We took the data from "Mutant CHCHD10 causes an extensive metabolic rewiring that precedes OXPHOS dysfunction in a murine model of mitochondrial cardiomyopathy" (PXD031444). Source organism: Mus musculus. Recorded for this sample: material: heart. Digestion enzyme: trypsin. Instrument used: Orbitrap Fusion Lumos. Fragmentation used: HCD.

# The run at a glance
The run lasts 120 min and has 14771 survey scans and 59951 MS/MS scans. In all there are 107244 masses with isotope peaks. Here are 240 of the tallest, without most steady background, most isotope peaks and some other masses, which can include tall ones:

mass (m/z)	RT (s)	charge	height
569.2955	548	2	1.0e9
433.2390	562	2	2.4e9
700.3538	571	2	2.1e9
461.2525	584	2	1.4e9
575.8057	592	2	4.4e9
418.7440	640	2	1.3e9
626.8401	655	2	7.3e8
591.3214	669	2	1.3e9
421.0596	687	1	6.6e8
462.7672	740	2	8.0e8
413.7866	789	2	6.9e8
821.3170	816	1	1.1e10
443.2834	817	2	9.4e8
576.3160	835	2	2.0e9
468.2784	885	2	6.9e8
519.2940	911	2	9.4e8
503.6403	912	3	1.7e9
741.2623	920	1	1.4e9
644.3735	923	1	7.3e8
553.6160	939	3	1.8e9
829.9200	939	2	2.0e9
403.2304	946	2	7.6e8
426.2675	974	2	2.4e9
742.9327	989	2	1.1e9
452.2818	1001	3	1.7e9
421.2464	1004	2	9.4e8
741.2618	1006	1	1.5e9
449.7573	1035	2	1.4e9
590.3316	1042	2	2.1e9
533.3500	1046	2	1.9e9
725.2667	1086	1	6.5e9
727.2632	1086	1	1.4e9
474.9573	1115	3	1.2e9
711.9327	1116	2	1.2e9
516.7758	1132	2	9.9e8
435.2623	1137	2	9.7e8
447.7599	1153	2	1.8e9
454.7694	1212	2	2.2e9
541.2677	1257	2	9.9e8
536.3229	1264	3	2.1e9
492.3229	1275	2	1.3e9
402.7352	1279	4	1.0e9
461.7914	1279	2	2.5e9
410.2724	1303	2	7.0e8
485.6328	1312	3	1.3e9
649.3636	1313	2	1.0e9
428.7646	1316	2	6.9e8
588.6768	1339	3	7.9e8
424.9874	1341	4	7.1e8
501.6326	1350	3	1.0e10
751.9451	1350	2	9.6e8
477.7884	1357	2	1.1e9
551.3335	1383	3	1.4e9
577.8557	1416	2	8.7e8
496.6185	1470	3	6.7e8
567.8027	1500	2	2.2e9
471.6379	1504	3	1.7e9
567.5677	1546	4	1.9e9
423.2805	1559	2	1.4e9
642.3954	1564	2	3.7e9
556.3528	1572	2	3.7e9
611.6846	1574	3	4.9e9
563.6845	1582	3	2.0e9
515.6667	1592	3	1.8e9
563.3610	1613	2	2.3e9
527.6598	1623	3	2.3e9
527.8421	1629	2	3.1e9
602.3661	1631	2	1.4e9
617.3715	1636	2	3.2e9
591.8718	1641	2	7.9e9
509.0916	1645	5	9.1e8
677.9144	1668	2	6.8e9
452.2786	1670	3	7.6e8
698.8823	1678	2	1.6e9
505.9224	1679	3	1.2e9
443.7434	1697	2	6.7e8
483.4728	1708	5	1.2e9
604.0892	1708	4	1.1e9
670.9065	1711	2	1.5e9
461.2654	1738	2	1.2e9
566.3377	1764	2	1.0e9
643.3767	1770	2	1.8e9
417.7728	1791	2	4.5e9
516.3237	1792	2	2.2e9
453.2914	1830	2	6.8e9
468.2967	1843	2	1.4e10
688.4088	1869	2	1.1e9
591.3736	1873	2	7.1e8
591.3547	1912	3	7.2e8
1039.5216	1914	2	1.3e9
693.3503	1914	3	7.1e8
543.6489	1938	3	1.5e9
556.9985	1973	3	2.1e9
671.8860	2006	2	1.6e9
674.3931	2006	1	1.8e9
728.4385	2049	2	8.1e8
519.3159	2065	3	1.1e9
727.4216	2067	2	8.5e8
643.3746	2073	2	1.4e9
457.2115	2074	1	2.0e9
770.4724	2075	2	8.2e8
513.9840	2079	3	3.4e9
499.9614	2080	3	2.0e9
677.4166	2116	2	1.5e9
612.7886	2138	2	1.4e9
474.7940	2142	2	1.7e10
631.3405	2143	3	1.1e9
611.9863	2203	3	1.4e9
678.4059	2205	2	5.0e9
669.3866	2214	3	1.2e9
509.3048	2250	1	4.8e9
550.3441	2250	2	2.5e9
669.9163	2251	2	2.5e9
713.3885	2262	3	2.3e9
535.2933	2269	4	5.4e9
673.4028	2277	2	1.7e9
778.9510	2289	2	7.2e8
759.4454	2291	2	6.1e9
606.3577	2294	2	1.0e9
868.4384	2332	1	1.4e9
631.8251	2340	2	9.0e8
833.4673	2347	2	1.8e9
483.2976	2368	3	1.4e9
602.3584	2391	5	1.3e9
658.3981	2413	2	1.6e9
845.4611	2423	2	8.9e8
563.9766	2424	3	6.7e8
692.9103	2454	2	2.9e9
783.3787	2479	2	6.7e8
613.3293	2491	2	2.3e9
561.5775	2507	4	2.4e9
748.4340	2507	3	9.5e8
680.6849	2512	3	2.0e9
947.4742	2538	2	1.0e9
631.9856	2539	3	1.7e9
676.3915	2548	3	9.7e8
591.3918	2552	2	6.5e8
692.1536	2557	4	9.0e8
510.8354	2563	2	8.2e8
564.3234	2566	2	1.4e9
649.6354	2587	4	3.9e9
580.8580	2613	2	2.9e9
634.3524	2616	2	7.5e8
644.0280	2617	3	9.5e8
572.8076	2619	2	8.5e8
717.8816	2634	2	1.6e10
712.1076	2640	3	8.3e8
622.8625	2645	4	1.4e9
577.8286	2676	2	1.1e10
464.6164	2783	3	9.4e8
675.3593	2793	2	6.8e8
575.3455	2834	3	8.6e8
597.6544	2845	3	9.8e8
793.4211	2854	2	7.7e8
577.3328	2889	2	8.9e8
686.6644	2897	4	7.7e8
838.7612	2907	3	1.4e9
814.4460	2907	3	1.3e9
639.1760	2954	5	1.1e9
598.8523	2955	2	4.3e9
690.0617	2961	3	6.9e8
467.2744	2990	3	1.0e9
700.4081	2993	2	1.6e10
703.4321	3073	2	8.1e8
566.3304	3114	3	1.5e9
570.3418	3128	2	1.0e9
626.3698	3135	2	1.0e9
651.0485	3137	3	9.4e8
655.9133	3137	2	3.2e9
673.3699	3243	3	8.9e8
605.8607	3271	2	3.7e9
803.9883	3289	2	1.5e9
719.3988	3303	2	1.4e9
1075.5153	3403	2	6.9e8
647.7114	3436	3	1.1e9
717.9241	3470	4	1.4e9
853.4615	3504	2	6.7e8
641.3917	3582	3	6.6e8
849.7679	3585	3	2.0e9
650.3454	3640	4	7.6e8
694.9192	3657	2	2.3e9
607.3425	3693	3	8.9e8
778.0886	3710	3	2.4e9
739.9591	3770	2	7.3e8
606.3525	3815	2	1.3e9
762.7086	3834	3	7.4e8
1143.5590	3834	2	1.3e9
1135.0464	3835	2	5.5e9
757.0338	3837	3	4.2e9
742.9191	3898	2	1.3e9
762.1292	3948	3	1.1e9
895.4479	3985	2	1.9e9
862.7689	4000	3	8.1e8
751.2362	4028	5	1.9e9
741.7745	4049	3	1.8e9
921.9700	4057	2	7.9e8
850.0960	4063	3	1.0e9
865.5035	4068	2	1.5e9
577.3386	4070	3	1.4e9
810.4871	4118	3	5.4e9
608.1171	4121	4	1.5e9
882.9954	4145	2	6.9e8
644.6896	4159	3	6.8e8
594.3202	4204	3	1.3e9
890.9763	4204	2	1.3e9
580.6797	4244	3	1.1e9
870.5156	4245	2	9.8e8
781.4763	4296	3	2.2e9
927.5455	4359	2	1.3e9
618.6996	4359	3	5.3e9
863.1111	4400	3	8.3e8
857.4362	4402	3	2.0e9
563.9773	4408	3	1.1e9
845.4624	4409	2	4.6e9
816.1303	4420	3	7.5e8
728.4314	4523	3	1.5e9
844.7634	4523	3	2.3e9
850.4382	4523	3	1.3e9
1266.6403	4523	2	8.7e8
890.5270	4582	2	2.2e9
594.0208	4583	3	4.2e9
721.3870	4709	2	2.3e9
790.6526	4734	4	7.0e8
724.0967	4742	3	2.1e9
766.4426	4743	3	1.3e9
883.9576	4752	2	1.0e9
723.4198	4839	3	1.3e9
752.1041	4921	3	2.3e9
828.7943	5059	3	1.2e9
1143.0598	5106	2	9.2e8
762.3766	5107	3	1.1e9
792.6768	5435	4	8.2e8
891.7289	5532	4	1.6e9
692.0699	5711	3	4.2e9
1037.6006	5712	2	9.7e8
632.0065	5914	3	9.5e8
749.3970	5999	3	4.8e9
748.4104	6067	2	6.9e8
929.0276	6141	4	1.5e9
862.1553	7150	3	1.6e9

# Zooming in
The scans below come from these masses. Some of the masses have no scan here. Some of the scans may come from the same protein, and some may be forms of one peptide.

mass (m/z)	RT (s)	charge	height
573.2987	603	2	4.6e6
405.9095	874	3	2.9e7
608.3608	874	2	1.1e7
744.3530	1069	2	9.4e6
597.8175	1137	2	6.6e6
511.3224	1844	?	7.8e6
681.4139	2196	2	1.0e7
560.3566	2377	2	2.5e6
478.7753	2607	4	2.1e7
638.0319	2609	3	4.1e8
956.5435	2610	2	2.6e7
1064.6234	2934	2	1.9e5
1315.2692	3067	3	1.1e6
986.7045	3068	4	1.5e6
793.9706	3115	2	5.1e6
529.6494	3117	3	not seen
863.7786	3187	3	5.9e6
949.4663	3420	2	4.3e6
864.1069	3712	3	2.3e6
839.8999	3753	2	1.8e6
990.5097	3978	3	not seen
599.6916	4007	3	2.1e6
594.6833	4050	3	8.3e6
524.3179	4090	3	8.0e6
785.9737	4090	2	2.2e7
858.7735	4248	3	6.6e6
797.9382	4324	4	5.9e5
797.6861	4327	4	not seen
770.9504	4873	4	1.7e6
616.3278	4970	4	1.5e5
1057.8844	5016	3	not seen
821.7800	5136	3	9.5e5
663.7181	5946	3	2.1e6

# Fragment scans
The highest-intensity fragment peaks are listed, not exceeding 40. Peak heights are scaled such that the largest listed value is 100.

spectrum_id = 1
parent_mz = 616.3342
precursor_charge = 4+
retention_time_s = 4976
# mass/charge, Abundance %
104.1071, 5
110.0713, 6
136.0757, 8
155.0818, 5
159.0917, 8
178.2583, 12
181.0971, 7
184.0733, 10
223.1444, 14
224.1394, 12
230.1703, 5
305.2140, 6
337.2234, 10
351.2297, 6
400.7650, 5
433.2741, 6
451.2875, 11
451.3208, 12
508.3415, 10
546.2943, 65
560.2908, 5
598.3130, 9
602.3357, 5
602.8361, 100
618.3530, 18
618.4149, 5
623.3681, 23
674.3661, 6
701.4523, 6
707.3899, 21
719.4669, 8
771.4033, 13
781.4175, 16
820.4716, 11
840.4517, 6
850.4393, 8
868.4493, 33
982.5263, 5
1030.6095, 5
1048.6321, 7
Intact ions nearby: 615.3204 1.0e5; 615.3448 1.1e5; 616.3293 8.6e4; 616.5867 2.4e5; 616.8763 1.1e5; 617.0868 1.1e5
Assignments: 110.07: imm H; 159.09: imm W; 305.21: whole tag; 451.32: y1; 508.34: y2; 707.39: b4; 771.40: b11²⁺; 820.47: b5; 1030.61: b7
Rank 1: (+304.21)-SVSELPIMHQDWLNGK(+304.21) 0.90
From: Ig gamma-1 chain C region, membrane-bound form (Ighg1, P01869)

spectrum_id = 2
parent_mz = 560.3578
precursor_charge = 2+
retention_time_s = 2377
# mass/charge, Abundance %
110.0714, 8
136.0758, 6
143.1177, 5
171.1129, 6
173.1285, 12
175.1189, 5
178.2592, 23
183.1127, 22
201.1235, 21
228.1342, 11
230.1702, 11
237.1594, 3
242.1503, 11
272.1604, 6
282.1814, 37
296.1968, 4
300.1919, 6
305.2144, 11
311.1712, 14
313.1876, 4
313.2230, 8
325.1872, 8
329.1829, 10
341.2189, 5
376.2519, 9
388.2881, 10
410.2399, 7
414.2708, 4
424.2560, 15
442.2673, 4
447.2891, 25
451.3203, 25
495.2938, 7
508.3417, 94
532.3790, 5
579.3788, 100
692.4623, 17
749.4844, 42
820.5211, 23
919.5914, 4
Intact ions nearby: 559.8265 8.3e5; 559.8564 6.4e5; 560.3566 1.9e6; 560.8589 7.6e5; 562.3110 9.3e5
Assignments: 143.12: VA-CO internal; 171.11: VA internal; 173.13: a2; 183.11: b2-H2O; 201.12: b2; 228.13: VAG internal; 242.15: AGL internal; 272.16: TVA internal; 282.18: b3-H2O; 300.19: b3; 305.21: whole tag; 313.19: AGLA internal; 329.18: TVAG internal; 341.22: VAGL internal; 410.24: b5-H2O; 451.32: y1; 508.34: y2; 579.38: y3; 692.46: y4; 749.48: y5; 820.52: y6; 919.59: y7
Rank 1: VTVAGLAGK(+304.21) 0.99
From: Parkinson disease protein 7 homolog (Park7, Q99LX0)

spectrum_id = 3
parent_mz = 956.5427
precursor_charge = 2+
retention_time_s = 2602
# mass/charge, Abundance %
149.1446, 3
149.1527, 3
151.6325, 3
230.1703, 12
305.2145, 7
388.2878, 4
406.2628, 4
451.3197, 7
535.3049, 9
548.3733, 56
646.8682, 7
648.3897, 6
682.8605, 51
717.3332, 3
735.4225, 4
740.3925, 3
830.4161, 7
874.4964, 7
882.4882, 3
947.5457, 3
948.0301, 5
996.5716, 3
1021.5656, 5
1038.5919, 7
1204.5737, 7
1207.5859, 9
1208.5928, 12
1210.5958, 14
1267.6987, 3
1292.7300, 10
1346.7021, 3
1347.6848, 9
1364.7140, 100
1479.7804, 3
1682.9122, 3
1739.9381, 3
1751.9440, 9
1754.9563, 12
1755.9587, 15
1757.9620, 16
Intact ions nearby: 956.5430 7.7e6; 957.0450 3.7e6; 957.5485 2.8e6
Assignments: 305.21: whole tag; 406.26: b1; 451.32: y1; 535.30: b2; 548.37: y2; 648.39: b3; 682.86: b9²⁺; 735.42: b4; 874.50: y5; 882.49: b5; 947.55: prec-H2O²⁺; 948.03: prec-NH3²⁺; 1021.57: b6-NH3; 1038.59: b6; 1346.70: b9-H2O; 1347.68: b9-NH3; 1364.71: b9
Rank 1: (+304.21)-TEISFRPNDPK(+304.21) 0.99
From: Sodium/potassium-transporting ATPase subunit beta-1 (Atp1b1, P14094)

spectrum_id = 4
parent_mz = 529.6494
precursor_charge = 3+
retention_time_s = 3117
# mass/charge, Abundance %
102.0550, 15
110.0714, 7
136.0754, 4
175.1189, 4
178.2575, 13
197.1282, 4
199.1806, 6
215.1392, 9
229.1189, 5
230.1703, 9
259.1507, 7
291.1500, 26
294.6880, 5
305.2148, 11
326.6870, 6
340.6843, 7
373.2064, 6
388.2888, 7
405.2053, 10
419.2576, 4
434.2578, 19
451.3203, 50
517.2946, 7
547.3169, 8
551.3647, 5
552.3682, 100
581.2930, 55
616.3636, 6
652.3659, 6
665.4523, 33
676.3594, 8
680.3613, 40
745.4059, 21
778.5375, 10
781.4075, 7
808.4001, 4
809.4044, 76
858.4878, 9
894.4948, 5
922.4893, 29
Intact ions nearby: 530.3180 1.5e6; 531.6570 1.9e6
Assignments: 102.06: imm E; 197.13: IT-H2O internal; 215.14: IT internal; 229.12: VE internal; 305.21: whole tag; 434.26: b1; 451.32: y1; 517.29: b2-CH4SO; 552.37: y2; 581.29: b2; 616.36: b3-CH4SO; 652.37: a3; 665.45: y3; 680.36: b3; 745.41: b4-CH4SO; 778.54: y4; 781.41: a4; 809.40: b4; 858.49: b5-CH4SO; 894.49: a5; 922.49: b5
Rank 1: (+304.21)-EM(+15.99)VEIITK(+304.21) 0.99
From: Mitochondrial-processing peptidase subunit alpha (Pmpca, Q9DC61)

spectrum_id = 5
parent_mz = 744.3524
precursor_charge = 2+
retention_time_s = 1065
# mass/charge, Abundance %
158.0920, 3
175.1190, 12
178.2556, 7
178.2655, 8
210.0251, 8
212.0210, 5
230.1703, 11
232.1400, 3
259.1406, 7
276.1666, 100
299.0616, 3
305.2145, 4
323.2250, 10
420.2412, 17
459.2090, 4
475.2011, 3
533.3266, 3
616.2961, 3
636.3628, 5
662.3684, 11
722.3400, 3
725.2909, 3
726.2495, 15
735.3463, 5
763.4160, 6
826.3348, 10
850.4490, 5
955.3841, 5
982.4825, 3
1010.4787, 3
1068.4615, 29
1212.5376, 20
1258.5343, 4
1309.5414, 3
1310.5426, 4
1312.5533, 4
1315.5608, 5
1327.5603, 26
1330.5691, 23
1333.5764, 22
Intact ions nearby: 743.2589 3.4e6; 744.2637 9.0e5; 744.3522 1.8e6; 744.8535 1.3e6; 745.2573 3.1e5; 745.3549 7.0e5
Assignments: 158.09: y1-NH3; 175.12: y1; 259.14: y2-NH3; 276.17: y2; 305.21: whole tag; 420.24: b1; 533.33: b2; 662.37: b3; 725.29: y6; 735.35: prec-H2O²⁺; 763.42: b4; 826.33: y7; 850.45: b5; 955.38: y8; 982.48: a6; 1010.48: b6; 1068.46: y9; 1212.54: b8
Rank 1: (+304.21)-DLETSC(+57.02)SDTR 0.99
From: Dynactin subunit 1 (Dctn1, O08788)

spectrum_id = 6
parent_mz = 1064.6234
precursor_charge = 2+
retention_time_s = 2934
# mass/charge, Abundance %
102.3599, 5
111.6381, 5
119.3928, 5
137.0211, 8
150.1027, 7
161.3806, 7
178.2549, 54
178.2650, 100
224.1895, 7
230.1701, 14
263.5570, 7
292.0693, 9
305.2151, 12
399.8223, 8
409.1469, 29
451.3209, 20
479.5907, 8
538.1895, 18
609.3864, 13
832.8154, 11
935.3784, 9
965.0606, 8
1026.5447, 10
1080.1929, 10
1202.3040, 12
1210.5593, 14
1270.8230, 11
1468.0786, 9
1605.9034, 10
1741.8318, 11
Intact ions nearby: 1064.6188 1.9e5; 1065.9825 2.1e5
Assignments: no assignments
Rank 1: unknown

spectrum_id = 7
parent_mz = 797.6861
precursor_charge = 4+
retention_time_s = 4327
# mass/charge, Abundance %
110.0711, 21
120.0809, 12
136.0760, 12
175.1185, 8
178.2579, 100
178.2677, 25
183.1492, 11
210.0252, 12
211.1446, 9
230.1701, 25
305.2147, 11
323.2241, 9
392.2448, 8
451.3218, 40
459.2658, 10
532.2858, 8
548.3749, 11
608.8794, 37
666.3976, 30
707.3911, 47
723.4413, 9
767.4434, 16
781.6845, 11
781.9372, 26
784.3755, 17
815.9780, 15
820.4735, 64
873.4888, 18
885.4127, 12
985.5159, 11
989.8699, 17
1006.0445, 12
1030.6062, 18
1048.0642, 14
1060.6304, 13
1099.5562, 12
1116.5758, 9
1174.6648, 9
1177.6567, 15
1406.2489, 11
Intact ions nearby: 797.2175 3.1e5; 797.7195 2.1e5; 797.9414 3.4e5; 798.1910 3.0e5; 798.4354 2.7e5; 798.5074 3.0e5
Against scan 1, the neutral mass is about 725.41 Da heavier. The peaks in common include scan 1's b4, b5, b7 and y1.
Assignments: 110.07: imm H; 120.08: imm F; 183.15: LP-CO internal; 211.14: LP internal; 305.21: whole tag; 392.24: b1; 451.32: y1; 608.88: y5²⁺; 666.40: y6²⁺; 707.39: b4; 781.68: prec-CH4SO⁴⁺; 781.94: prec-CH4SO⁴⁺ 13C; 815.98: y8²⁺; 820.47: b5; 873.49: y9²⁺; 1006.04: y11²⁺; 1030.61: b7; 1177.66: b8
Rank 1: (+304.21)-SVSELPIM(+15.99)HQDWLN(+0.98)GK(+304.21)EFK(+304.21) 0.98
From: Ig gamma-1 chain C region, membrane-bound form (Ighg1, P01869)

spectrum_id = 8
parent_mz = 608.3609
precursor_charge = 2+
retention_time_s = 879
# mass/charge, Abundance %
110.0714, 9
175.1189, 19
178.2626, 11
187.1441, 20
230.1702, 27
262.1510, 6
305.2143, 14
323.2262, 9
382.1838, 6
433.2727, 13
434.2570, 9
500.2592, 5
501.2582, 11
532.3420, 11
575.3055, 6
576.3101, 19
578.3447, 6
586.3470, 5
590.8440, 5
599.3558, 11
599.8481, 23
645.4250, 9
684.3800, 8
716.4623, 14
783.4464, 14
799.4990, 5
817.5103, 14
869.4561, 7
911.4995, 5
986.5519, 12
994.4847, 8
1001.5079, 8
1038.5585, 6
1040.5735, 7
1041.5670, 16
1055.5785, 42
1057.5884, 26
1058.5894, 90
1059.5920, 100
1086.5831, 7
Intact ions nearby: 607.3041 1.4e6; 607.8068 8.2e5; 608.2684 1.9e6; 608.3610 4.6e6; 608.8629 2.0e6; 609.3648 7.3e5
Assignments: 110.07: imm H; 175.12: y1; 262.15: y2; 305.21: whole tag; 382.18: y3-NH3; 433.27: b1; 500.26: y4; 532.34: b2; 599.36: prec-H2O²⁺; 599.85: prec-NH3²⁺; 645.43: b3; 684.38: y6; 716.46: b4; 783.45: y7; 799.50: b5-H2O; 817.51: b5
Rank 1: (+304.21)-QVLATHSR 0.99
From: Mitochondrial-processing peptidase subunit alpha (Pmpca, Q9DC61)

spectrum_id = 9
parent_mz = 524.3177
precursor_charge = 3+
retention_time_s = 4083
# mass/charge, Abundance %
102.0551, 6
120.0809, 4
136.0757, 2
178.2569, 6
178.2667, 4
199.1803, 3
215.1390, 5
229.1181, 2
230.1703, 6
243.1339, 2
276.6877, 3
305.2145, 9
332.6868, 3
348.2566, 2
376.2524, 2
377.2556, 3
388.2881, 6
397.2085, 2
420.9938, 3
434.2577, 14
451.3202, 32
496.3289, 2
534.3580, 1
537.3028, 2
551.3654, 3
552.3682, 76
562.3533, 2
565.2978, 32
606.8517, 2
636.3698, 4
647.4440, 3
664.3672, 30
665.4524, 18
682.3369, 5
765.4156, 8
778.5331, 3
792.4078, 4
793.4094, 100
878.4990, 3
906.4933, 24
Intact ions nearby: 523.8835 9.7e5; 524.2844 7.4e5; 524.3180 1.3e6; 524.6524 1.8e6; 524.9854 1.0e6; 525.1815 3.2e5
Relative to scan 4, the neutral mass is about 16.00 Da lighter. Recurring here: that scan's b1, y1, y2, y3 and y4. Moved by the same mass: scan 4's b2 to 565.30, b3 to 664.37, b4 to 793.41, b5 to 906.49.
Assignments: 102.06: imm E; 215.14: IT internal; 229.12: VE internal; 243.13: EI internal; 276.69: y2²⁺; 305.21: whole tag; 434.26: b1; 451.32: y1; 534.36: y2-H2O; 537.30: a2; 552.37: y2; 565.30: b2; 636.37: a3; 647.44: y3-H2O; 664.37: b3; 665.45: y3; 765.42: a4; 778.53: y4; 793.41: b4; 878.50: a5; 906.49: b5
Rank 1: (+304.21)-EMVEIITK(+304.21) 0.99
From: Mitochondrial-processing peptidase subunit alpha (Pmpca, Q9DC61)

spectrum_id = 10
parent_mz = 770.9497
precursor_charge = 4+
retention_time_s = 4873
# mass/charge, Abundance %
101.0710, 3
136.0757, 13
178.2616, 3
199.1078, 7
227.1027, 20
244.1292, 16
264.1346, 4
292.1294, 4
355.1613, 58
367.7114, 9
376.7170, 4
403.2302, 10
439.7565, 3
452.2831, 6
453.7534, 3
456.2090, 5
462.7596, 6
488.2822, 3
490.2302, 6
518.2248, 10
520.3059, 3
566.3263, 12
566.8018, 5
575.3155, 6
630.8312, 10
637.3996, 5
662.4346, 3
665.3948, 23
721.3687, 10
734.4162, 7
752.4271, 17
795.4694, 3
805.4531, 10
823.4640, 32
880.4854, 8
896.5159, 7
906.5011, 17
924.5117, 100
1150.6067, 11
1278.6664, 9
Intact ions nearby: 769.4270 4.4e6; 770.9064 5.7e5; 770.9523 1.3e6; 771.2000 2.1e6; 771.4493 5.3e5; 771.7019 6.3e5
Assignments: 101.07: imm Q; 520.31: b2; 662.43: y6²⁺
Rank 1: (+304.21)-QSPINIDEDLTQVNVNLK(+304.21)K(+304.21) 0.60
From: Receptor-type tyrosine-protein phosphatase zeta (Ptprz1, B9EKR1), if the peptide is right

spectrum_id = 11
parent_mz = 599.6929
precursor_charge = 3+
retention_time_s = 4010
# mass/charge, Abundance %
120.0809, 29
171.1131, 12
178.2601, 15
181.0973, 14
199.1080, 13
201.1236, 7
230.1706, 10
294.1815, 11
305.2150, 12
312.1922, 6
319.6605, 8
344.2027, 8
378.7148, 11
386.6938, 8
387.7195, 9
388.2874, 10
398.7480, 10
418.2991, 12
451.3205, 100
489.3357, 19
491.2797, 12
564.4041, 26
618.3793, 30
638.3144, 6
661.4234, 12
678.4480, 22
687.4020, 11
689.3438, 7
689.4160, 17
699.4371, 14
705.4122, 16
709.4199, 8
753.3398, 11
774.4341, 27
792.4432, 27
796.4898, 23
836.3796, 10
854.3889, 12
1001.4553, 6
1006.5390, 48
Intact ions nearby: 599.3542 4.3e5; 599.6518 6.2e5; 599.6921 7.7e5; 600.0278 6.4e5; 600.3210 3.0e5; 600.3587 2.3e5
Assignments: 305.22: whole tag; 418.30: b1; 451.32: y1; 489.34: b2; 564.40: y2; 618.38: b3; 661.42: y3-NH3; 678.45: y3; 687.40: b4-H2O; 705.41: b4; 774.43: b5-H2O; 792.44: b5; 1006.54: b7
Rank 1: (+304.21)-LAESSVDLNLK(+304.21) 0.99
From: Ubiquitin-like modifier-activating enzyme ATG7 (Atg7, Q9D906)
Likely also present: (+304.21)-GEM(+15.99)DTFPTFK(+304.21), 3+, precursor 599.65. Ions: 491.28: b2; 638.31: b3; 699.44: y3; 753.34: b4; 796.49: y4; 854.39: b5; 1001.46: b6

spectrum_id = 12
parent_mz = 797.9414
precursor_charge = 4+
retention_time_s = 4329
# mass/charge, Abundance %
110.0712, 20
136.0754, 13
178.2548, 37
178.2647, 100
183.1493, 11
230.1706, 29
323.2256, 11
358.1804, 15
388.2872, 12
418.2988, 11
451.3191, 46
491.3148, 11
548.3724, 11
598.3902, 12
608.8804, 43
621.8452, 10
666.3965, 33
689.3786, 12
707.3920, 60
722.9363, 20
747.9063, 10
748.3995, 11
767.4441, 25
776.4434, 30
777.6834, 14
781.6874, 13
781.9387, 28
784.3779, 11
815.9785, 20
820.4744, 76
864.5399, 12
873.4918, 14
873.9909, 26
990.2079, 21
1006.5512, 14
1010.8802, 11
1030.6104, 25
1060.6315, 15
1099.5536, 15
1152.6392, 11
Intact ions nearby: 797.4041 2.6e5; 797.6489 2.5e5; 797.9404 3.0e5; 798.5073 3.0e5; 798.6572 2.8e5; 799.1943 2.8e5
Assignments: 110.07: imm H; 358.18: PIM(+15.99) internal; 451.32: y1; 491.31: b2; 598.39: y2; 608.88: y5²⁺; 666.40: y6²⁺; 689.38: b4-H2O; 707.39: b4; 722.94: y7²⁺; 781.69: prec-CH4SO⁴⁺; 781.94: prec-CH4SO⁴⁺ 13C; 815.98: y8²⁺; 820.47: b5; 873.49: y9²⁺; 873.99: y9²⁺ 13C; 1030.61: b7
Rank 1: (+304.21)-SVSELPIM(+15.99)HQDWLN(+0.98)GK(+304.21)EFK(+304.21) selected as M+1 0.90
From: Ig gamma-1 chain C region, membrane-bound form (Ighg1, P01869)

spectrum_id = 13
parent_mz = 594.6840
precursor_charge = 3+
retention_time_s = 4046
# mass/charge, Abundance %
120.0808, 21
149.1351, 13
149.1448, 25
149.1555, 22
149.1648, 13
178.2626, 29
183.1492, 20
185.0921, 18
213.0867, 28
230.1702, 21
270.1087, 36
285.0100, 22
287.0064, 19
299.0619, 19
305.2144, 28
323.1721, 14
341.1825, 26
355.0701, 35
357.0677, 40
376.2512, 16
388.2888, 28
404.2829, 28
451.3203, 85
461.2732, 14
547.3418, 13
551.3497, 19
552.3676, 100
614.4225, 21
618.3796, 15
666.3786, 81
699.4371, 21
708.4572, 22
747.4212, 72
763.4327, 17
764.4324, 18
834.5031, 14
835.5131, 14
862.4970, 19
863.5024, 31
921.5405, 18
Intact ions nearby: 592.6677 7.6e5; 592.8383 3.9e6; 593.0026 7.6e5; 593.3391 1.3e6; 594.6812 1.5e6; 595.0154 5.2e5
Assignments: 120.08: imm F; 270.11: PDG internal; 305.21: whole tag; 404.28: b1; 451.32: y1; 551.35: b2; 552.37: y2; 666.38: b3; 708.46: y4; 763.43: b4; 834.50: a5; 835.51: a5 13C; 862.50: b5
Rank 1: (+304.21)-VFDPVPDGVTK(+304.21) 0.99
From: ATP-dependent RNA helicase A (Dhx9, O70133)

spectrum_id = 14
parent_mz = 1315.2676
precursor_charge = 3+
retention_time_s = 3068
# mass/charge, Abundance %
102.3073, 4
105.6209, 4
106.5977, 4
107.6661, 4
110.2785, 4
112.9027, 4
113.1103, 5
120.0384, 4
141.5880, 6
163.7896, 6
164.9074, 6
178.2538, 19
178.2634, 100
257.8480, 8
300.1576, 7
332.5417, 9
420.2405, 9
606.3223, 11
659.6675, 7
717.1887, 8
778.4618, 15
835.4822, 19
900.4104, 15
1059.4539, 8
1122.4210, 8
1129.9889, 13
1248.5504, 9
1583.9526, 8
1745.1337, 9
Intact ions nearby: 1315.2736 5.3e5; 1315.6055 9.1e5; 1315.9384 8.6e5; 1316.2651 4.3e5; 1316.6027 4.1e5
Assignments: 420.24: b1; 606.32: b5²⁺; 778.46: y4; 835.48: y5; 900.41: b11²⁺; 1129.99: b15²⁺
Rank 1: (+304.21)-DK(+304.21)EDDGGEDDDANC(+57.02)NLIC(+57.02)GDEYGPETK(+304.21) 0.60
From: ATP-dependent RNA helicase A (Dhx9, O70133), if the peptide is right

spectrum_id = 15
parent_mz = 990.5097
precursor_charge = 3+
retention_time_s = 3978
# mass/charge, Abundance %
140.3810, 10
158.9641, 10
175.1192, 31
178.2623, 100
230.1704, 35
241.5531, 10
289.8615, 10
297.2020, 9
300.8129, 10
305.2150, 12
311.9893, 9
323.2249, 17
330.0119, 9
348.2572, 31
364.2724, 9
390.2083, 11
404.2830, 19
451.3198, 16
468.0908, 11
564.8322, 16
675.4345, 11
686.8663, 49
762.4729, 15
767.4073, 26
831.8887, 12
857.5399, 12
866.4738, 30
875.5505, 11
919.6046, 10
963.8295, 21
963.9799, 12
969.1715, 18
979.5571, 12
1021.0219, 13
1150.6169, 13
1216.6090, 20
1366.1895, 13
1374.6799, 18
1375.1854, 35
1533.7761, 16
Assignments: 175.12: y1; 305.22: whole tag; 390.21: y3; 564.83: b4²⁺; 686.87: b6²⁺; 767.41: y6; 866.47: y7; 969.17: prec-CH4SO³⁺; 979.56: y8; 1150.62: y10; 1533.78: y13-CH4SO
Rank 1: (+304.21)-EFK(+304.21)DEDWNM(+15.99)GNIVYTLTNR 0.90
From: 1,4-alpha-glucan-branching enzyme (Gbe1, Q9D6Y9)

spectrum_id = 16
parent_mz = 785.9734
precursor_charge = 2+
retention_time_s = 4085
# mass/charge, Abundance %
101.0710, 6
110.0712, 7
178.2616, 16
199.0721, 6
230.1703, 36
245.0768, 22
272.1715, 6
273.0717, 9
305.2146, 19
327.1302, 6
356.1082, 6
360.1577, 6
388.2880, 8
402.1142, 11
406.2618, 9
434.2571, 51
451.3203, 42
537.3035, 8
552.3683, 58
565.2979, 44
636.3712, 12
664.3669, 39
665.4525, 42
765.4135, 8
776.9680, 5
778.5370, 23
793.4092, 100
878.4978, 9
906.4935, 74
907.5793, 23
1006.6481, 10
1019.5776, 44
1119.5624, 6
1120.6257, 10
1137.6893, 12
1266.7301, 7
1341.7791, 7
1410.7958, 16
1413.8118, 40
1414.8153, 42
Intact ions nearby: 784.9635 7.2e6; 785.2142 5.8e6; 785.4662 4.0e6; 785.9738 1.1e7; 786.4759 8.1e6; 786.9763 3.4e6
The same neutral mass as scan 9, at another charge and at about the same time. The peaks in common include that scan's b2, b3, b4, b5, y1, y2, y3 and y4.
Assignments: 305.21: whole tag; 360.16: MVE internal; 406.26: a1; 434.26: b1; 451.32: y1; 537.30: a2; 552.37: y2; 565.30: b2; 636.37: a3; 664.37: b3; 665.45: y3; 765.41: a4; 776.97: prec-H2O²⁺; 778.54: y4; 793.41: b4; 878.50: a5; 906.49: b5; 907.58: y5; 1006.65: y6; 1019.58: b6; 1120.63: b7; 1137.69: y7
Rank 1: (+304.21)-EMVEIITK(+304.21) 0.99
From: Mitochondrial-processing peptidase subunit alpha (Pmpca, Q9DC61)

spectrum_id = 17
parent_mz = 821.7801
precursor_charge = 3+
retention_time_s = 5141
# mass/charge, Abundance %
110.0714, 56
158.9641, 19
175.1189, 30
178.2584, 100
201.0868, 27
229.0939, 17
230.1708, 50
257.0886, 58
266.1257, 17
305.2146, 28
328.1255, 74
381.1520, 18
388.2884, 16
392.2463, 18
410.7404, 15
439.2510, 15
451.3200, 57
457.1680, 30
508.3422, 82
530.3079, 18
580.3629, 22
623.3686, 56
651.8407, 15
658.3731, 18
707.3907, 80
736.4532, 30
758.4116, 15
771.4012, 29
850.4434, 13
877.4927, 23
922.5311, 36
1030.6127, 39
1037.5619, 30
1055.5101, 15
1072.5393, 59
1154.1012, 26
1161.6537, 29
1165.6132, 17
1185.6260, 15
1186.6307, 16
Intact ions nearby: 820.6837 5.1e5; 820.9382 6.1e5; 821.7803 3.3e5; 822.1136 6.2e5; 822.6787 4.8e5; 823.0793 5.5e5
Relative to scan 1, the neutral mass is about 1.01 Da heavier. The peaks in common include that scan's b4, b7, b11²⁺, y1 and y2.
Assignments: 110.07: imm H; 266.13: HQ internal; 305.21: whole tag; 381.15: HQD internal; 392.25: b1; 451.32: y1; 508.34: y2; 623.37: y3; 651.84: y8²⁺; 707.39: b4; 736.45: y4; 771.40: b11²⁺; 922.53: y5; 1030.61: b7; 1037.56: y6; 1161.65: b8; 1165.61: y7
Rank 1: (+304.21)-SVSELPIMHQDWLN(+0.98)GK(+304.21) 0.99
From: Ig gamma-1 chain C region, membrane-bound form (Ighg1, P01869)

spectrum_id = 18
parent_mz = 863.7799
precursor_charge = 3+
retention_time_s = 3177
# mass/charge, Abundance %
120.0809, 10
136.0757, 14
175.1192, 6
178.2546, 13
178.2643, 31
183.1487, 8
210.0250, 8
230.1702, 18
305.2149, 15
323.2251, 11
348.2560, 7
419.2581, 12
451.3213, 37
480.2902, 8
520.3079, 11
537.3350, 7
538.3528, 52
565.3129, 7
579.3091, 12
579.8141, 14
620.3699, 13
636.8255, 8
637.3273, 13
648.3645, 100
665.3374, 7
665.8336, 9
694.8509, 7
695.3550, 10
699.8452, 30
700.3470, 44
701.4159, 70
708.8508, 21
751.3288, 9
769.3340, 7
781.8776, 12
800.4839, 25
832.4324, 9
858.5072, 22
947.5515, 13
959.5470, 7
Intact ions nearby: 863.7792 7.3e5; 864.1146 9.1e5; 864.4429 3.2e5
Assignments: 120.08: imm F; 136.08: imm Y; 305.21: whole tag; 419.26: b1; 451.32: y1; 520.31: b2; 538.35: y2; 620.37: a3; 648.36: b3; 701.42: y3; 800.48: y4; 858.51: b5; 947.55: y5
Rank 1: (+304.21)-NTQPIM(+15.99)NTN(+0.98)GSYFVYSK(+304.21) 0.70; (+304.21)-NTQPIM(+15.99)N(+0.98)TNGSYFVYSK(+304.21) 0.10; (+304.21)-NTQPIM(+15.99)NTNGSYFVYSK(+304.21) selected as M+1 0.05
From: Ig gamma-1 chain C region, membrane-bound form (Ighg1, P01869)

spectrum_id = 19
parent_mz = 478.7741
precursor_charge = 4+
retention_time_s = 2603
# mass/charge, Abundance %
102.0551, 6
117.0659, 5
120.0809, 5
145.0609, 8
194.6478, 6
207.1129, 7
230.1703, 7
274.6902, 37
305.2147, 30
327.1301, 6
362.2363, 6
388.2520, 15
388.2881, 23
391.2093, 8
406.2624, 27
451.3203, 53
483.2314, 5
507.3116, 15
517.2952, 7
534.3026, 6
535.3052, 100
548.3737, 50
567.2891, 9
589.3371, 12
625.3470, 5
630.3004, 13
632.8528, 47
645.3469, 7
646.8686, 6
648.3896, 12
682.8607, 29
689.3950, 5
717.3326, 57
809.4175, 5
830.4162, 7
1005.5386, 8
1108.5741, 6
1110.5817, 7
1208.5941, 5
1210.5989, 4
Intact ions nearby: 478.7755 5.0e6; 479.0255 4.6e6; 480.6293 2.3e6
Same neutral mass as scan 3, in a different charge state and at about the same time. Recurring here: scan 3's b1, b2, b3, b9²⁺, y1 and y2.
Assignments: 102.06: imm E; 120.08: imm F; 274.69: y2²⁺; 305.21: whole tag; 327.13: PND internal; 391.21: SFR internal; 406.26: b1; 451.32: y1; 483.23: RPND internal; 507.31: a2; 517.30: b2-H2O; 535.31: b2; 548.37: y2; 589.34: y7²⁺; 625.35: b8²⁺; 632.85: y8²⁺; 648.39: b3; 682.86: b9²⁺; 689.40: y9²⁺
Rank 1: (+304.21)-TEISFRPNDPK(+304.21) 0.99
From: Sodium/potassium-transporting ATPase subunit beta-1 (Atp1b1, P14094)

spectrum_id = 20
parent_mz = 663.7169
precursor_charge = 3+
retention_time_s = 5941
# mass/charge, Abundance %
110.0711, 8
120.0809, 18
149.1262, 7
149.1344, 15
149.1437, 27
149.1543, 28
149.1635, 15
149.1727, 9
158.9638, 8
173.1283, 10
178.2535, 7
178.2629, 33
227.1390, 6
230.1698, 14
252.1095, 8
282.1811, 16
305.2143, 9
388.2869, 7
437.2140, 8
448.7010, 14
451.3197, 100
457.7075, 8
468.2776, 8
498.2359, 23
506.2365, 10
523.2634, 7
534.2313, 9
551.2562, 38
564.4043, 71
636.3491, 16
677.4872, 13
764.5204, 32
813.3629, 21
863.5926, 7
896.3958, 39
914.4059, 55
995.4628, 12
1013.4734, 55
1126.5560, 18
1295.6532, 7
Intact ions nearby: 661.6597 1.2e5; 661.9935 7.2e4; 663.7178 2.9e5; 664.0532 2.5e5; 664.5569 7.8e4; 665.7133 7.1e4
Assignments: 305.21: whole tag; 451.32: y1; 468.28: b1; 564.40: y2; 677.49: y3; 764.52: y4; 813.36: b4; 863.59: y5; 896.40: b5-H2O; 914.41: b5; 995.46: b6-H2O; 1013.47: b6; 1126.56: b7
Rank 1: (+304.21)-YDDDTVLVSLLK(+304.21) 0.99
From: Ubiquitin-like modifier-activating enzyme ATG7 (Atg7, Q9D906)

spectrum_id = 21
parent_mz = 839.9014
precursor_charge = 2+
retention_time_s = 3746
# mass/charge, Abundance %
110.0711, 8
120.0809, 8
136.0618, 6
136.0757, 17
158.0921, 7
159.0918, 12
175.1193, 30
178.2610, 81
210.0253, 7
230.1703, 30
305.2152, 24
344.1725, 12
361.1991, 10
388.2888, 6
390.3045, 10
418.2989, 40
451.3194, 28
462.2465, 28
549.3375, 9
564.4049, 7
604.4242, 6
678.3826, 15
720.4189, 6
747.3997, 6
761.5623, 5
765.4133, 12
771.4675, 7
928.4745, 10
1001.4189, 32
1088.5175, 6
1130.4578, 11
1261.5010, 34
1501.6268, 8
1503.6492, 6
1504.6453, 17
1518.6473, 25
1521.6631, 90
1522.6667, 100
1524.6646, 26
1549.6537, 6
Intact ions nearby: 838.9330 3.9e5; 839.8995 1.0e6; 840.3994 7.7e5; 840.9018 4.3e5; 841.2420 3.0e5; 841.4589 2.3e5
Assignments: 136.08: imm Y; 158.09: y1-NH3; 159.09: imm W; 175.12: y1; 305.22: whole tag; 344.17: y2-NH3; 361.20: y2; 390.30: a1; 418.30: b1; 462.25: y3; 549.34: b2; 678.38: b3; 747.40: b4-H2O; 765.41: b4; 928.47: b5; 1001.42: y7; 1088.52: b6; 1130.46: y8; 1261.50: y9
Rank 1: (+304.21)-LMESYC(+57.02)ETWR 0.99
From: Collagen alpha-1(XVIII) chain (Col18a1, P39061)

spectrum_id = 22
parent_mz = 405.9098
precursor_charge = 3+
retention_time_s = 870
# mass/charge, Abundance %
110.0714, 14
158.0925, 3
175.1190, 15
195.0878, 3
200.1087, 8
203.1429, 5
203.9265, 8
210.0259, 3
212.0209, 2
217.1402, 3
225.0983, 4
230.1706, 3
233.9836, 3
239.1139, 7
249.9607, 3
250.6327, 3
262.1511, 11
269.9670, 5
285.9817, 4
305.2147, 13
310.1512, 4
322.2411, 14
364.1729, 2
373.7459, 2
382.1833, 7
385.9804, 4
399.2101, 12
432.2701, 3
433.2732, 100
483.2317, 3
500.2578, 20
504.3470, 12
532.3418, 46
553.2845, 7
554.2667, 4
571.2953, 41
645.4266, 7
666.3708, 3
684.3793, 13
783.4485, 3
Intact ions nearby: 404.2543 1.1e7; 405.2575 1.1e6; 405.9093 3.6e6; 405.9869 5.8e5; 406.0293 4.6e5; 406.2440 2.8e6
Same neutral mass as scan 8, in a different charge state and at about the same time. Recurring here: scan 8's b1, b2, b3, y1, y2, y4, y6 and y7.
Assignments: 110.07: imm H; 158.09: y1-NH3; 175.12: y1; 200.11: y3²⁺; 225.10: HS internal; 239.11: TH internal; 250.63: y4²⁺; 262.15: y2; 305.21: whole tag; 310.15: ATH internal; 382.18: y3-NH3; 399.21: y3; 433.27: b1; 483.23: y4-NH3; 500.26: y4; 504.35: a2; 532.34: b2; 553.28: y5-H2O; 554.27: y5-NH3; 571.30: y5; 645.43: b3; 666.37: y6-H2O; 684.38: y6; 783.45: y7
Rank 1: (+304.21)-QVLATHSR 0.99
From: Mitochondrial-processing peptidase subunit alpha (Pmpca, Q9DC61)

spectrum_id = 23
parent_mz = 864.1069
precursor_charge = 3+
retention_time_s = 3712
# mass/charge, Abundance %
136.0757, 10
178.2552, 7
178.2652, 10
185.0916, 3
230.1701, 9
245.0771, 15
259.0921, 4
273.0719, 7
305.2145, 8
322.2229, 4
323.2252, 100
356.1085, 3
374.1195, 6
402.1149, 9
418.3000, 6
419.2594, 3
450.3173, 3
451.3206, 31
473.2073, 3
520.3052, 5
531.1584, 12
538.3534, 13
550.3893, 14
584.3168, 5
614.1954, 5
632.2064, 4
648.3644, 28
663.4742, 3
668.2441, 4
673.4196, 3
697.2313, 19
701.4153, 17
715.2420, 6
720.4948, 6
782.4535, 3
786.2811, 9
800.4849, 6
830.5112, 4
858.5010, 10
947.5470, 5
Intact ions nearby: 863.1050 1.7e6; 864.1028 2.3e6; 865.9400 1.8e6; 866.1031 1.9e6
Assignments: 136.08: imm Y; 305.21: whole tag; 419.26: b1; 451.32: y1; 473.21: PIM(+15.99)D internal; 520.31: b2; 538.35: y2; 648.36: b3; 701.42: y3; 800.48: y4; 830.51: a5; 858.50: b5; 947.55: y5
Rank 1: (+304.21)-NTQPIM(+15.99)DTDGSYFVYSK(+304.21) 0.99
From: Ig gamma-1 chain C region, membrane-bound form (Ighg1, P01869) (or a close relative)

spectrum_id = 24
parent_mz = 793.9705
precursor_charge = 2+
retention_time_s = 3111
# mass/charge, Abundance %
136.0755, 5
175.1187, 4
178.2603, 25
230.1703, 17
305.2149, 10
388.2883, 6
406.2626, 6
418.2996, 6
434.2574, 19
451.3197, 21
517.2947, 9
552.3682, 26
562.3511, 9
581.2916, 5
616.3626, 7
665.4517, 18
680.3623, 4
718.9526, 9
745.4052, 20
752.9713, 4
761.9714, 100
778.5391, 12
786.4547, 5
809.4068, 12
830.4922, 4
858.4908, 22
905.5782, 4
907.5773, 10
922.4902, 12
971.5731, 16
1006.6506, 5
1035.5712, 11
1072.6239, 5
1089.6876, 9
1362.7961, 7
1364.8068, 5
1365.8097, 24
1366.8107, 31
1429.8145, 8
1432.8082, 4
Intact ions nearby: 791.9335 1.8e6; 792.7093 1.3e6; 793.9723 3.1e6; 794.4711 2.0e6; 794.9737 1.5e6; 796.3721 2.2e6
The same neutral mass as scan 4, in a different charge state and at about the same time. Recurring here: scan 4's b2, b3, b4, b5, y1, y2, y3 and y4.
Assignments: 305.21: whole tag; 406.26: a1; 434.26: b1; 451.32: y1; 517.29: b2-CH4SO; 552.37: y2; 581.29: b2; 616.36: b3-CH4SO; 665.45: y3; 680.36: b3; 745.41: b4-CH4SO; 761.97: prec-CH4SO²⁺; 778.54: y4; 809.41: b4; 858.49: b5-CH4SO; 907.58: y5; 922.49: b5; 971.57: b6-CH4SO; 1006.65: y6; 1035.57: b6; 1072.62: b7-CH4SO; 1089.69: y7-CH4SO
Rank 1: (+304.21)-EM(+15.99)VEIITK(+304.21) 0.99
From: Mitochondrial-processing peptidase subunit alpha (Pmpca, Q9DC61)

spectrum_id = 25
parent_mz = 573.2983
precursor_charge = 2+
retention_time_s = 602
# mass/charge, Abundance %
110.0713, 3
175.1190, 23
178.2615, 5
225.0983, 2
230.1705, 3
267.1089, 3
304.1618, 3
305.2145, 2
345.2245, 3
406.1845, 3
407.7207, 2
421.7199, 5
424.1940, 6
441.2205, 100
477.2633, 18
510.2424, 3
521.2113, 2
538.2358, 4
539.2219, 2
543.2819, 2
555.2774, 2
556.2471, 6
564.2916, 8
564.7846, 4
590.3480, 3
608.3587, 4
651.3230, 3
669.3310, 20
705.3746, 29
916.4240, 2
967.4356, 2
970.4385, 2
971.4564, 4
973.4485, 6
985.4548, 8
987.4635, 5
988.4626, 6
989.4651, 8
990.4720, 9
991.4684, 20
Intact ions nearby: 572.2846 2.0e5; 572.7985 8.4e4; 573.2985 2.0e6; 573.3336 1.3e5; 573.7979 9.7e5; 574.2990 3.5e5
Assignments: 110.07: imm H; 175.12: y1; 267.11: HE internal; 304.16: y2; 305.21: whole tag; 421.72: b5²⁺; 424.19: y3-NH3; 441.22: y3; 477.26: b2; 538.24: y4-H2O; 539.22: y4-NH3; 556.25: y4; 564.29: prec-H2O²⁺; 564.78: prec-NH3²⁺; 590.35: b3; 651.32: y5-H2O; 669.33: y5; 705.37: b4
Rank 1: (+304.21)-GDIN(+0.98)HER 0.99
From: Sodium/potassium-transporting ATPase subunit beta-1 (Atp1b1, P14094)

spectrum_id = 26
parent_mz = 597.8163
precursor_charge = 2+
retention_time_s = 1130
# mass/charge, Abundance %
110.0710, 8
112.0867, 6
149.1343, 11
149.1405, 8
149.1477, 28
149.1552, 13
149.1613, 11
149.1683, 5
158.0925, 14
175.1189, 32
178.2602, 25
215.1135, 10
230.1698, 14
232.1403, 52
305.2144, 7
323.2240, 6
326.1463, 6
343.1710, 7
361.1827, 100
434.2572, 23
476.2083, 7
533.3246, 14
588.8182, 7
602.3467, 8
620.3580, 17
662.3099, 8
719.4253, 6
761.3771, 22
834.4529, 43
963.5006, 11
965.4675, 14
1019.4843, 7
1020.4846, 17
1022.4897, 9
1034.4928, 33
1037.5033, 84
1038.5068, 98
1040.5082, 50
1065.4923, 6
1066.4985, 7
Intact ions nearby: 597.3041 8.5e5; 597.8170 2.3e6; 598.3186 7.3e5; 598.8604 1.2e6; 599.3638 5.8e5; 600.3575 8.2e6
Assignments: 112.09: imm R-NH3; 158.09: y1-NH3; 175.12: y1; 215.11: y2-NH3; 232.14: y2; 305.21: whole tag; 343.17: y3-H2O; 361.18: y3; 434.26: b1; 476.21: y4; 533.32: b2; 588.82: prec-H2O²⁺; 602.35: b3-H2O; 620.36: b3; 662.31: y6; 719.43: b4; 761.38: y7; 834.45: b5; 963.50: b6
Rank 1: (+304.21)-EVSVDEGR 0.99
From: GTP-binding protein RAD (Rrad, O88667)

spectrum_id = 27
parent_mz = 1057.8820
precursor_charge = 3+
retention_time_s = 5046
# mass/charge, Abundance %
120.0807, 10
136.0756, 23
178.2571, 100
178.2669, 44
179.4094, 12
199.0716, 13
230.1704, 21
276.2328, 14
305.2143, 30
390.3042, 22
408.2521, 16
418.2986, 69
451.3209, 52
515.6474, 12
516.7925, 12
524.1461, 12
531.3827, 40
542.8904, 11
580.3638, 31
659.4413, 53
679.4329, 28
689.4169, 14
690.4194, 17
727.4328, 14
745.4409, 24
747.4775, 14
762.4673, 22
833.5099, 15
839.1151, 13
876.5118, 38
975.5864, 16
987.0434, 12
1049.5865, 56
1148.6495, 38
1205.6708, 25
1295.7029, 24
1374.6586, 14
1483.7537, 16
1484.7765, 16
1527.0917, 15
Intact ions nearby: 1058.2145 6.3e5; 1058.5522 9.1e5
Assignments: no assignments
Rank 1: none found
A peptide near this m/z would explain some peaks: (+304.21)-ILQSSSEVGYDAM(+15.99)LGDFVNM(+15.99)VEK(+304.21), 3+, precursor 1058.21. Ions: 451.32: y1; 531.38: b2; 580.36: y2; 659.44: b3; 679.43: y3; 833.51: b5; 1049.59: b7; 1148.65: b8; 1205.67: b9; 1483.75: b11

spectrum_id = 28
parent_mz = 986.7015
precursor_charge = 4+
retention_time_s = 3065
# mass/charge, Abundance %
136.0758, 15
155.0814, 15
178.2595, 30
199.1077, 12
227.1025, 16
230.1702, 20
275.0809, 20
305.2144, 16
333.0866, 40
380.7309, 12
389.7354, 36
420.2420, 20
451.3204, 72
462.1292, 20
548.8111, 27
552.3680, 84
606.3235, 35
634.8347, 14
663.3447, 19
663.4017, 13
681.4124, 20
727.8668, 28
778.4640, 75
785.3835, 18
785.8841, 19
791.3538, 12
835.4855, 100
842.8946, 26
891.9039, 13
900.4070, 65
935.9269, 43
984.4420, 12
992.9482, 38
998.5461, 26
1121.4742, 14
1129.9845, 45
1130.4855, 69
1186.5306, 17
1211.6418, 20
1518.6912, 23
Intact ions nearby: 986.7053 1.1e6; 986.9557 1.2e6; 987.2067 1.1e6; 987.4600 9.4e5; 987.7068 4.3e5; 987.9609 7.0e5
Assignments: 136.08: imm Y; 155.08: GP internal; 199.11: PE-CO internal; 227.10: PE internal; 275.08: NC(+57.02) internal; 305.21: whole tag; 333.09: C(+57.02)GD internal; 380.73: y4-H2O²⁺; 389.74: y4²⁺; 420.24: b1; 451.32: y1; 462.13: C(+57.02)GDE internal; 548.81: b4²⁺; 552.37: y2; 606.32: b5²⁺; 634.83: b6²⁺; 663.34: b7²⁺; 663.40: y3-H2O; 681.41: y3; 727.87: b8²⁺; 778.46: y4; 785.38: b9²⁺; 785.88: b9²⁺ 13C; 835.49: y5; 842.89: b10²⁺; 900.41: b11²⁺; 935.93: b12²⁺; 984.44: b13-NH3²⁺; 992.95: b13²⁺; 998.55: y6; 1121.47: b15-NH3²⁺; 1129.98: b15²⁺; 1130.49: b15²⁺ 13C; 1186.53: b16²⁺; 1211.64: b5
Rank 1: (+304.21)-DK(+304.21)EDDGGEDDDANC(+57.02)NLIC(+57.02)GDEYGPETK(+304.21) 0.99
From: ATP-dependent RNA helicase A (Dhx9, O70133)

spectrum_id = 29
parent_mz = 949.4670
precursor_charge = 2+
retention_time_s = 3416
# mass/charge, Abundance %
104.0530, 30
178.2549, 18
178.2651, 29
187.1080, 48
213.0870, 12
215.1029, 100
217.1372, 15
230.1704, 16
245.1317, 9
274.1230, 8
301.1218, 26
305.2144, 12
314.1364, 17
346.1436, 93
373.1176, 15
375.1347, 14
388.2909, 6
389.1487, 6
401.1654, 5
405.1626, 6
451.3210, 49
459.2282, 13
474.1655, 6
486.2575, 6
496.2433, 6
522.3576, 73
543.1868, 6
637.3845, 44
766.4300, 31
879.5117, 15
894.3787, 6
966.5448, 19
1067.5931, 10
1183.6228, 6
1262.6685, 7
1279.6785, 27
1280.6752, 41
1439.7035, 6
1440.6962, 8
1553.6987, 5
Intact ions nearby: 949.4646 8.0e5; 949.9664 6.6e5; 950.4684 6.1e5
Assignments: 104.05: imm M; 187.11: a2; 213.09: PD internal; 215.10: b2; 217.14: MI-CO internal; 245.13: MI internal; 274.12: IC(+57.02) internal; 305.21: whole tag; 314.14: PDT internal; 346.14: b3; 373.12: C(+57.02)PD internal; 401.17: PDTS internal; 405.16: MIC(+57.02) internal; 451.32: y1; 459.23: b4; 474.17: C(+57.02)PDT internal; 522.36: y2; 637.38: y3; 766.43: y4; 879.51: y5; 966.54: y6; 1067.59: y7; 1279.68: y9; 1280.68: y9 13C; 1439.70: y10; 1440.70: y10 13C
Rank 1: DVMIC(+57.02)PDTSLEDAK(+304.21) 0.99
From: Parkinson disease protein 7 homolog (Park7, Q99LX0)

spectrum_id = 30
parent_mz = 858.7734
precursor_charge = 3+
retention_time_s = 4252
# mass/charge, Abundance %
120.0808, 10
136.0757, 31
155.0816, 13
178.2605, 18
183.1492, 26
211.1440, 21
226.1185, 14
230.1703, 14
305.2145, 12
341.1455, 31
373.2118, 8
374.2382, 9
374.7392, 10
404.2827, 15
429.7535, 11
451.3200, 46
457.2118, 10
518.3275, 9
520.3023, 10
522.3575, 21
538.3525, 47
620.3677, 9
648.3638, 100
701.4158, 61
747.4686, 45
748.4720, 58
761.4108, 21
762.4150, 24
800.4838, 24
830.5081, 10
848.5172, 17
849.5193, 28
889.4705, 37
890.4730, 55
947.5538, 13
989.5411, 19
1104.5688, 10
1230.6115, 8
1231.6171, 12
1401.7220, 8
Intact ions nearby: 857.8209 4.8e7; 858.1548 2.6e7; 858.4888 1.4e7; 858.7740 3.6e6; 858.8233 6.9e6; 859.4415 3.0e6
Against scan 23, the neutral mass is about 16.00 Da lighter. The peaks in common include that scan's b2, b3, y1, y2, y3, y4 and y5.
Assignments: 120.08: imm F; 136.08: imm Y; 183.15: PI-CO internal; 211.14: PI internal; 226.12: QP internal; 305.21: whole tag; 451.32: y1; 457.21: PIMD internal; 520.30: b2; 538.35: y2; 620.37: a3; 648.36: b3; 701.42: y3; 800.48: y4; 947.55: y5; 989.54: b6; 1104.57: b7
Rank 1: (+304.21)-NTQPIMDTDGSYFVYSK(+304.21) 0.99
From: Ig gamma-1 chain C region, membrane-bound form (Ighg1, P01869) (or a close relative)
Likely also present: (+304.21)-VNAGDQPGADLGPLITPQAK(+304.21), 3+, precursor 857.49. Ions: 518.33: b2; 522.36: y2; 747.47: y4; 761.41: b5; 848.52: y5; 889.47: b6

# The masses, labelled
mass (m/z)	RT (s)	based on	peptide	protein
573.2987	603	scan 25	(+304.21)-GDIN(+0.98)HER	Atp1b1
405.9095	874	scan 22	(+304.21)-QVLATHSR	Pmpca
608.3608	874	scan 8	(+304.21)-QVLATHSR	Pmpca
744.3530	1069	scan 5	(+304.21)-DLETSC(+57.02)SDTR	Dctn1
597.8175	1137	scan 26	(+304.21)-EVSVDEGR	Rrad
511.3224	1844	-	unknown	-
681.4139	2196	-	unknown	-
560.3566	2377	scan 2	VTVAGLAGK(+304.21)	Park7
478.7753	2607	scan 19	(+304.21)-TEISFRPNDPK(+304.21)	Atp1b1
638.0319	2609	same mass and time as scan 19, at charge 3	(+304.21)-TEISFRPNDPK(+304.21)	Atp1b1
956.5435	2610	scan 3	(+304.21)-TEISFRPNDPK(+304.21)	Atp1b1
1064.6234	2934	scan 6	unknown	-
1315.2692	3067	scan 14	(+304.21)-DK(+304.21)EDDGGEDDDANC(+57.02)NLIC(+57.02)GDEYGPETK(+304.21) (uncertain)	Dhx9, if the peptide is right
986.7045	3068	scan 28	(+304.21)-DK(+304.21)EDDGGEDDDANC(+57.02)NLIC(+57.02)GDEYGPETK(+304.21)	Dhx9
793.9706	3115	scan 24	(+304.21)-EM(+15.99)VEIITK(+304.21)	Pmpca
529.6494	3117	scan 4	(+304.21)-EM(+15.99)VEIITK(+304.21)	Pmpca
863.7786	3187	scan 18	(+304.21)-NTQPIM(+15.99)NTN(+0.98)GSYFVYSK(+304.21) (uncertain)	Ighg1
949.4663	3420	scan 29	DVMIC(+57.02)PDTSLEDAK(+304.21)	Park7
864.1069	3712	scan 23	(+304.21)-NTQPIM(+15.99)DTDGSYFVYSK(+304.21)	Ighg1 (or a close relative)
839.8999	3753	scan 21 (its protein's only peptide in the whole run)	(+304.21)-LMESYC(+57.02)ETWR	Col18a1 (rests on one peptide)
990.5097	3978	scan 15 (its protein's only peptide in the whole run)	(+304.21)-EFK(+304.21)DEDWNM(+15.99)GNIVYTLTNR	Gbe1 (rests on one peptide)
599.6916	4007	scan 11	(+304.21)-LAESSVDLNLK(+304.21)	Atg7
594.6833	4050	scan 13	(+304.21)-VFDPVPDGVTK(+304.21)	Dhx9
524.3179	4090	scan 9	(+304.21)-EMVEIITK(+304.21)	Pmpca
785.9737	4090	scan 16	(+304.21)-EMVEIITK(+304.21)	Pmpca
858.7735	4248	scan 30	(+304.21)-NTQPIMDTDGSYFVYSK(+304.21)	Ighg1 (or a close relative)
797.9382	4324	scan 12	(+304.21)-SVSELPIM(+15.99)HQDWLN(+0.98)GK(+304.21)EFK(+304.21) selected as M+1	Ighg1
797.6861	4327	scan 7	(+304.21)-SVSELPIM(+15.99)HQDWLN(+0.98)GK(+304.21)EFK(+304.21)	Ighg1
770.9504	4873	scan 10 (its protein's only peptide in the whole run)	(+304.21)-QSPINIDEDLTQVNVNLK(+304.21)K(+304.21) (uncertain)	Ptprz1, if the peptide is right (rests on one peptide)
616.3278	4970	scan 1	(+304.21)-SVSELPIMHQDWLNGK(+304.21)	Ighg1
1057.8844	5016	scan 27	unknown	-
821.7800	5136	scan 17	(+304.21)-SVSELPIMHQDWLN(+0.98)GK(+304.21)	Ighg1
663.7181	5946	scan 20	(+304.21)-YDDDTVLVSLLK(+304.21)	Atg7

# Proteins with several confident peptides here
- Scans 1, 7, 12, 17, 18, 23 and 30: 4 peptides of Ig gamma-1 chain C region, membrane-bound form (Ighg1, P01869). These scans cover residues 179-197 and 270-286 of its 393 residues. 1 of the peptides could also come from a close relative.
- Scans 2 and 29: 2 peptides of Parkinson disease protein 7 homolog (Park7, Q99LX0). These scans cover residues 33-41 and 49-62 of its 189 residues.
- Scans 3, 19 and 25: 2 peptides of Sodium/potassium-transporting ATPase subunit beta-1 (Atp1b1, P14094). These scans cover residues 86-96 and 137-143 of its 304 residues.
- Scans 4, 8, 9, 16, 22 and 24: 2 peptides of Mitochondrial-processing peptidase subunit alpha (Pmpca, Q9DC61). These scans cover residues 402-409 and 451-458 of its 524 residues.
- Scans 11 and 20: 2 peptides of Ubiquitin-like modifier-activating enzyme ATG7 (Atg7, Q9D906). These scans cover residues 199-210 and 324-334 of its 698 residues.
- Scans 13 and 28: 2 peptides of ATP-dependent RNA helicase A (Dhx9, O70133). These scans cover residues 597-623 and 700-710 of its 1380 residues. Scan 14 may belong here too.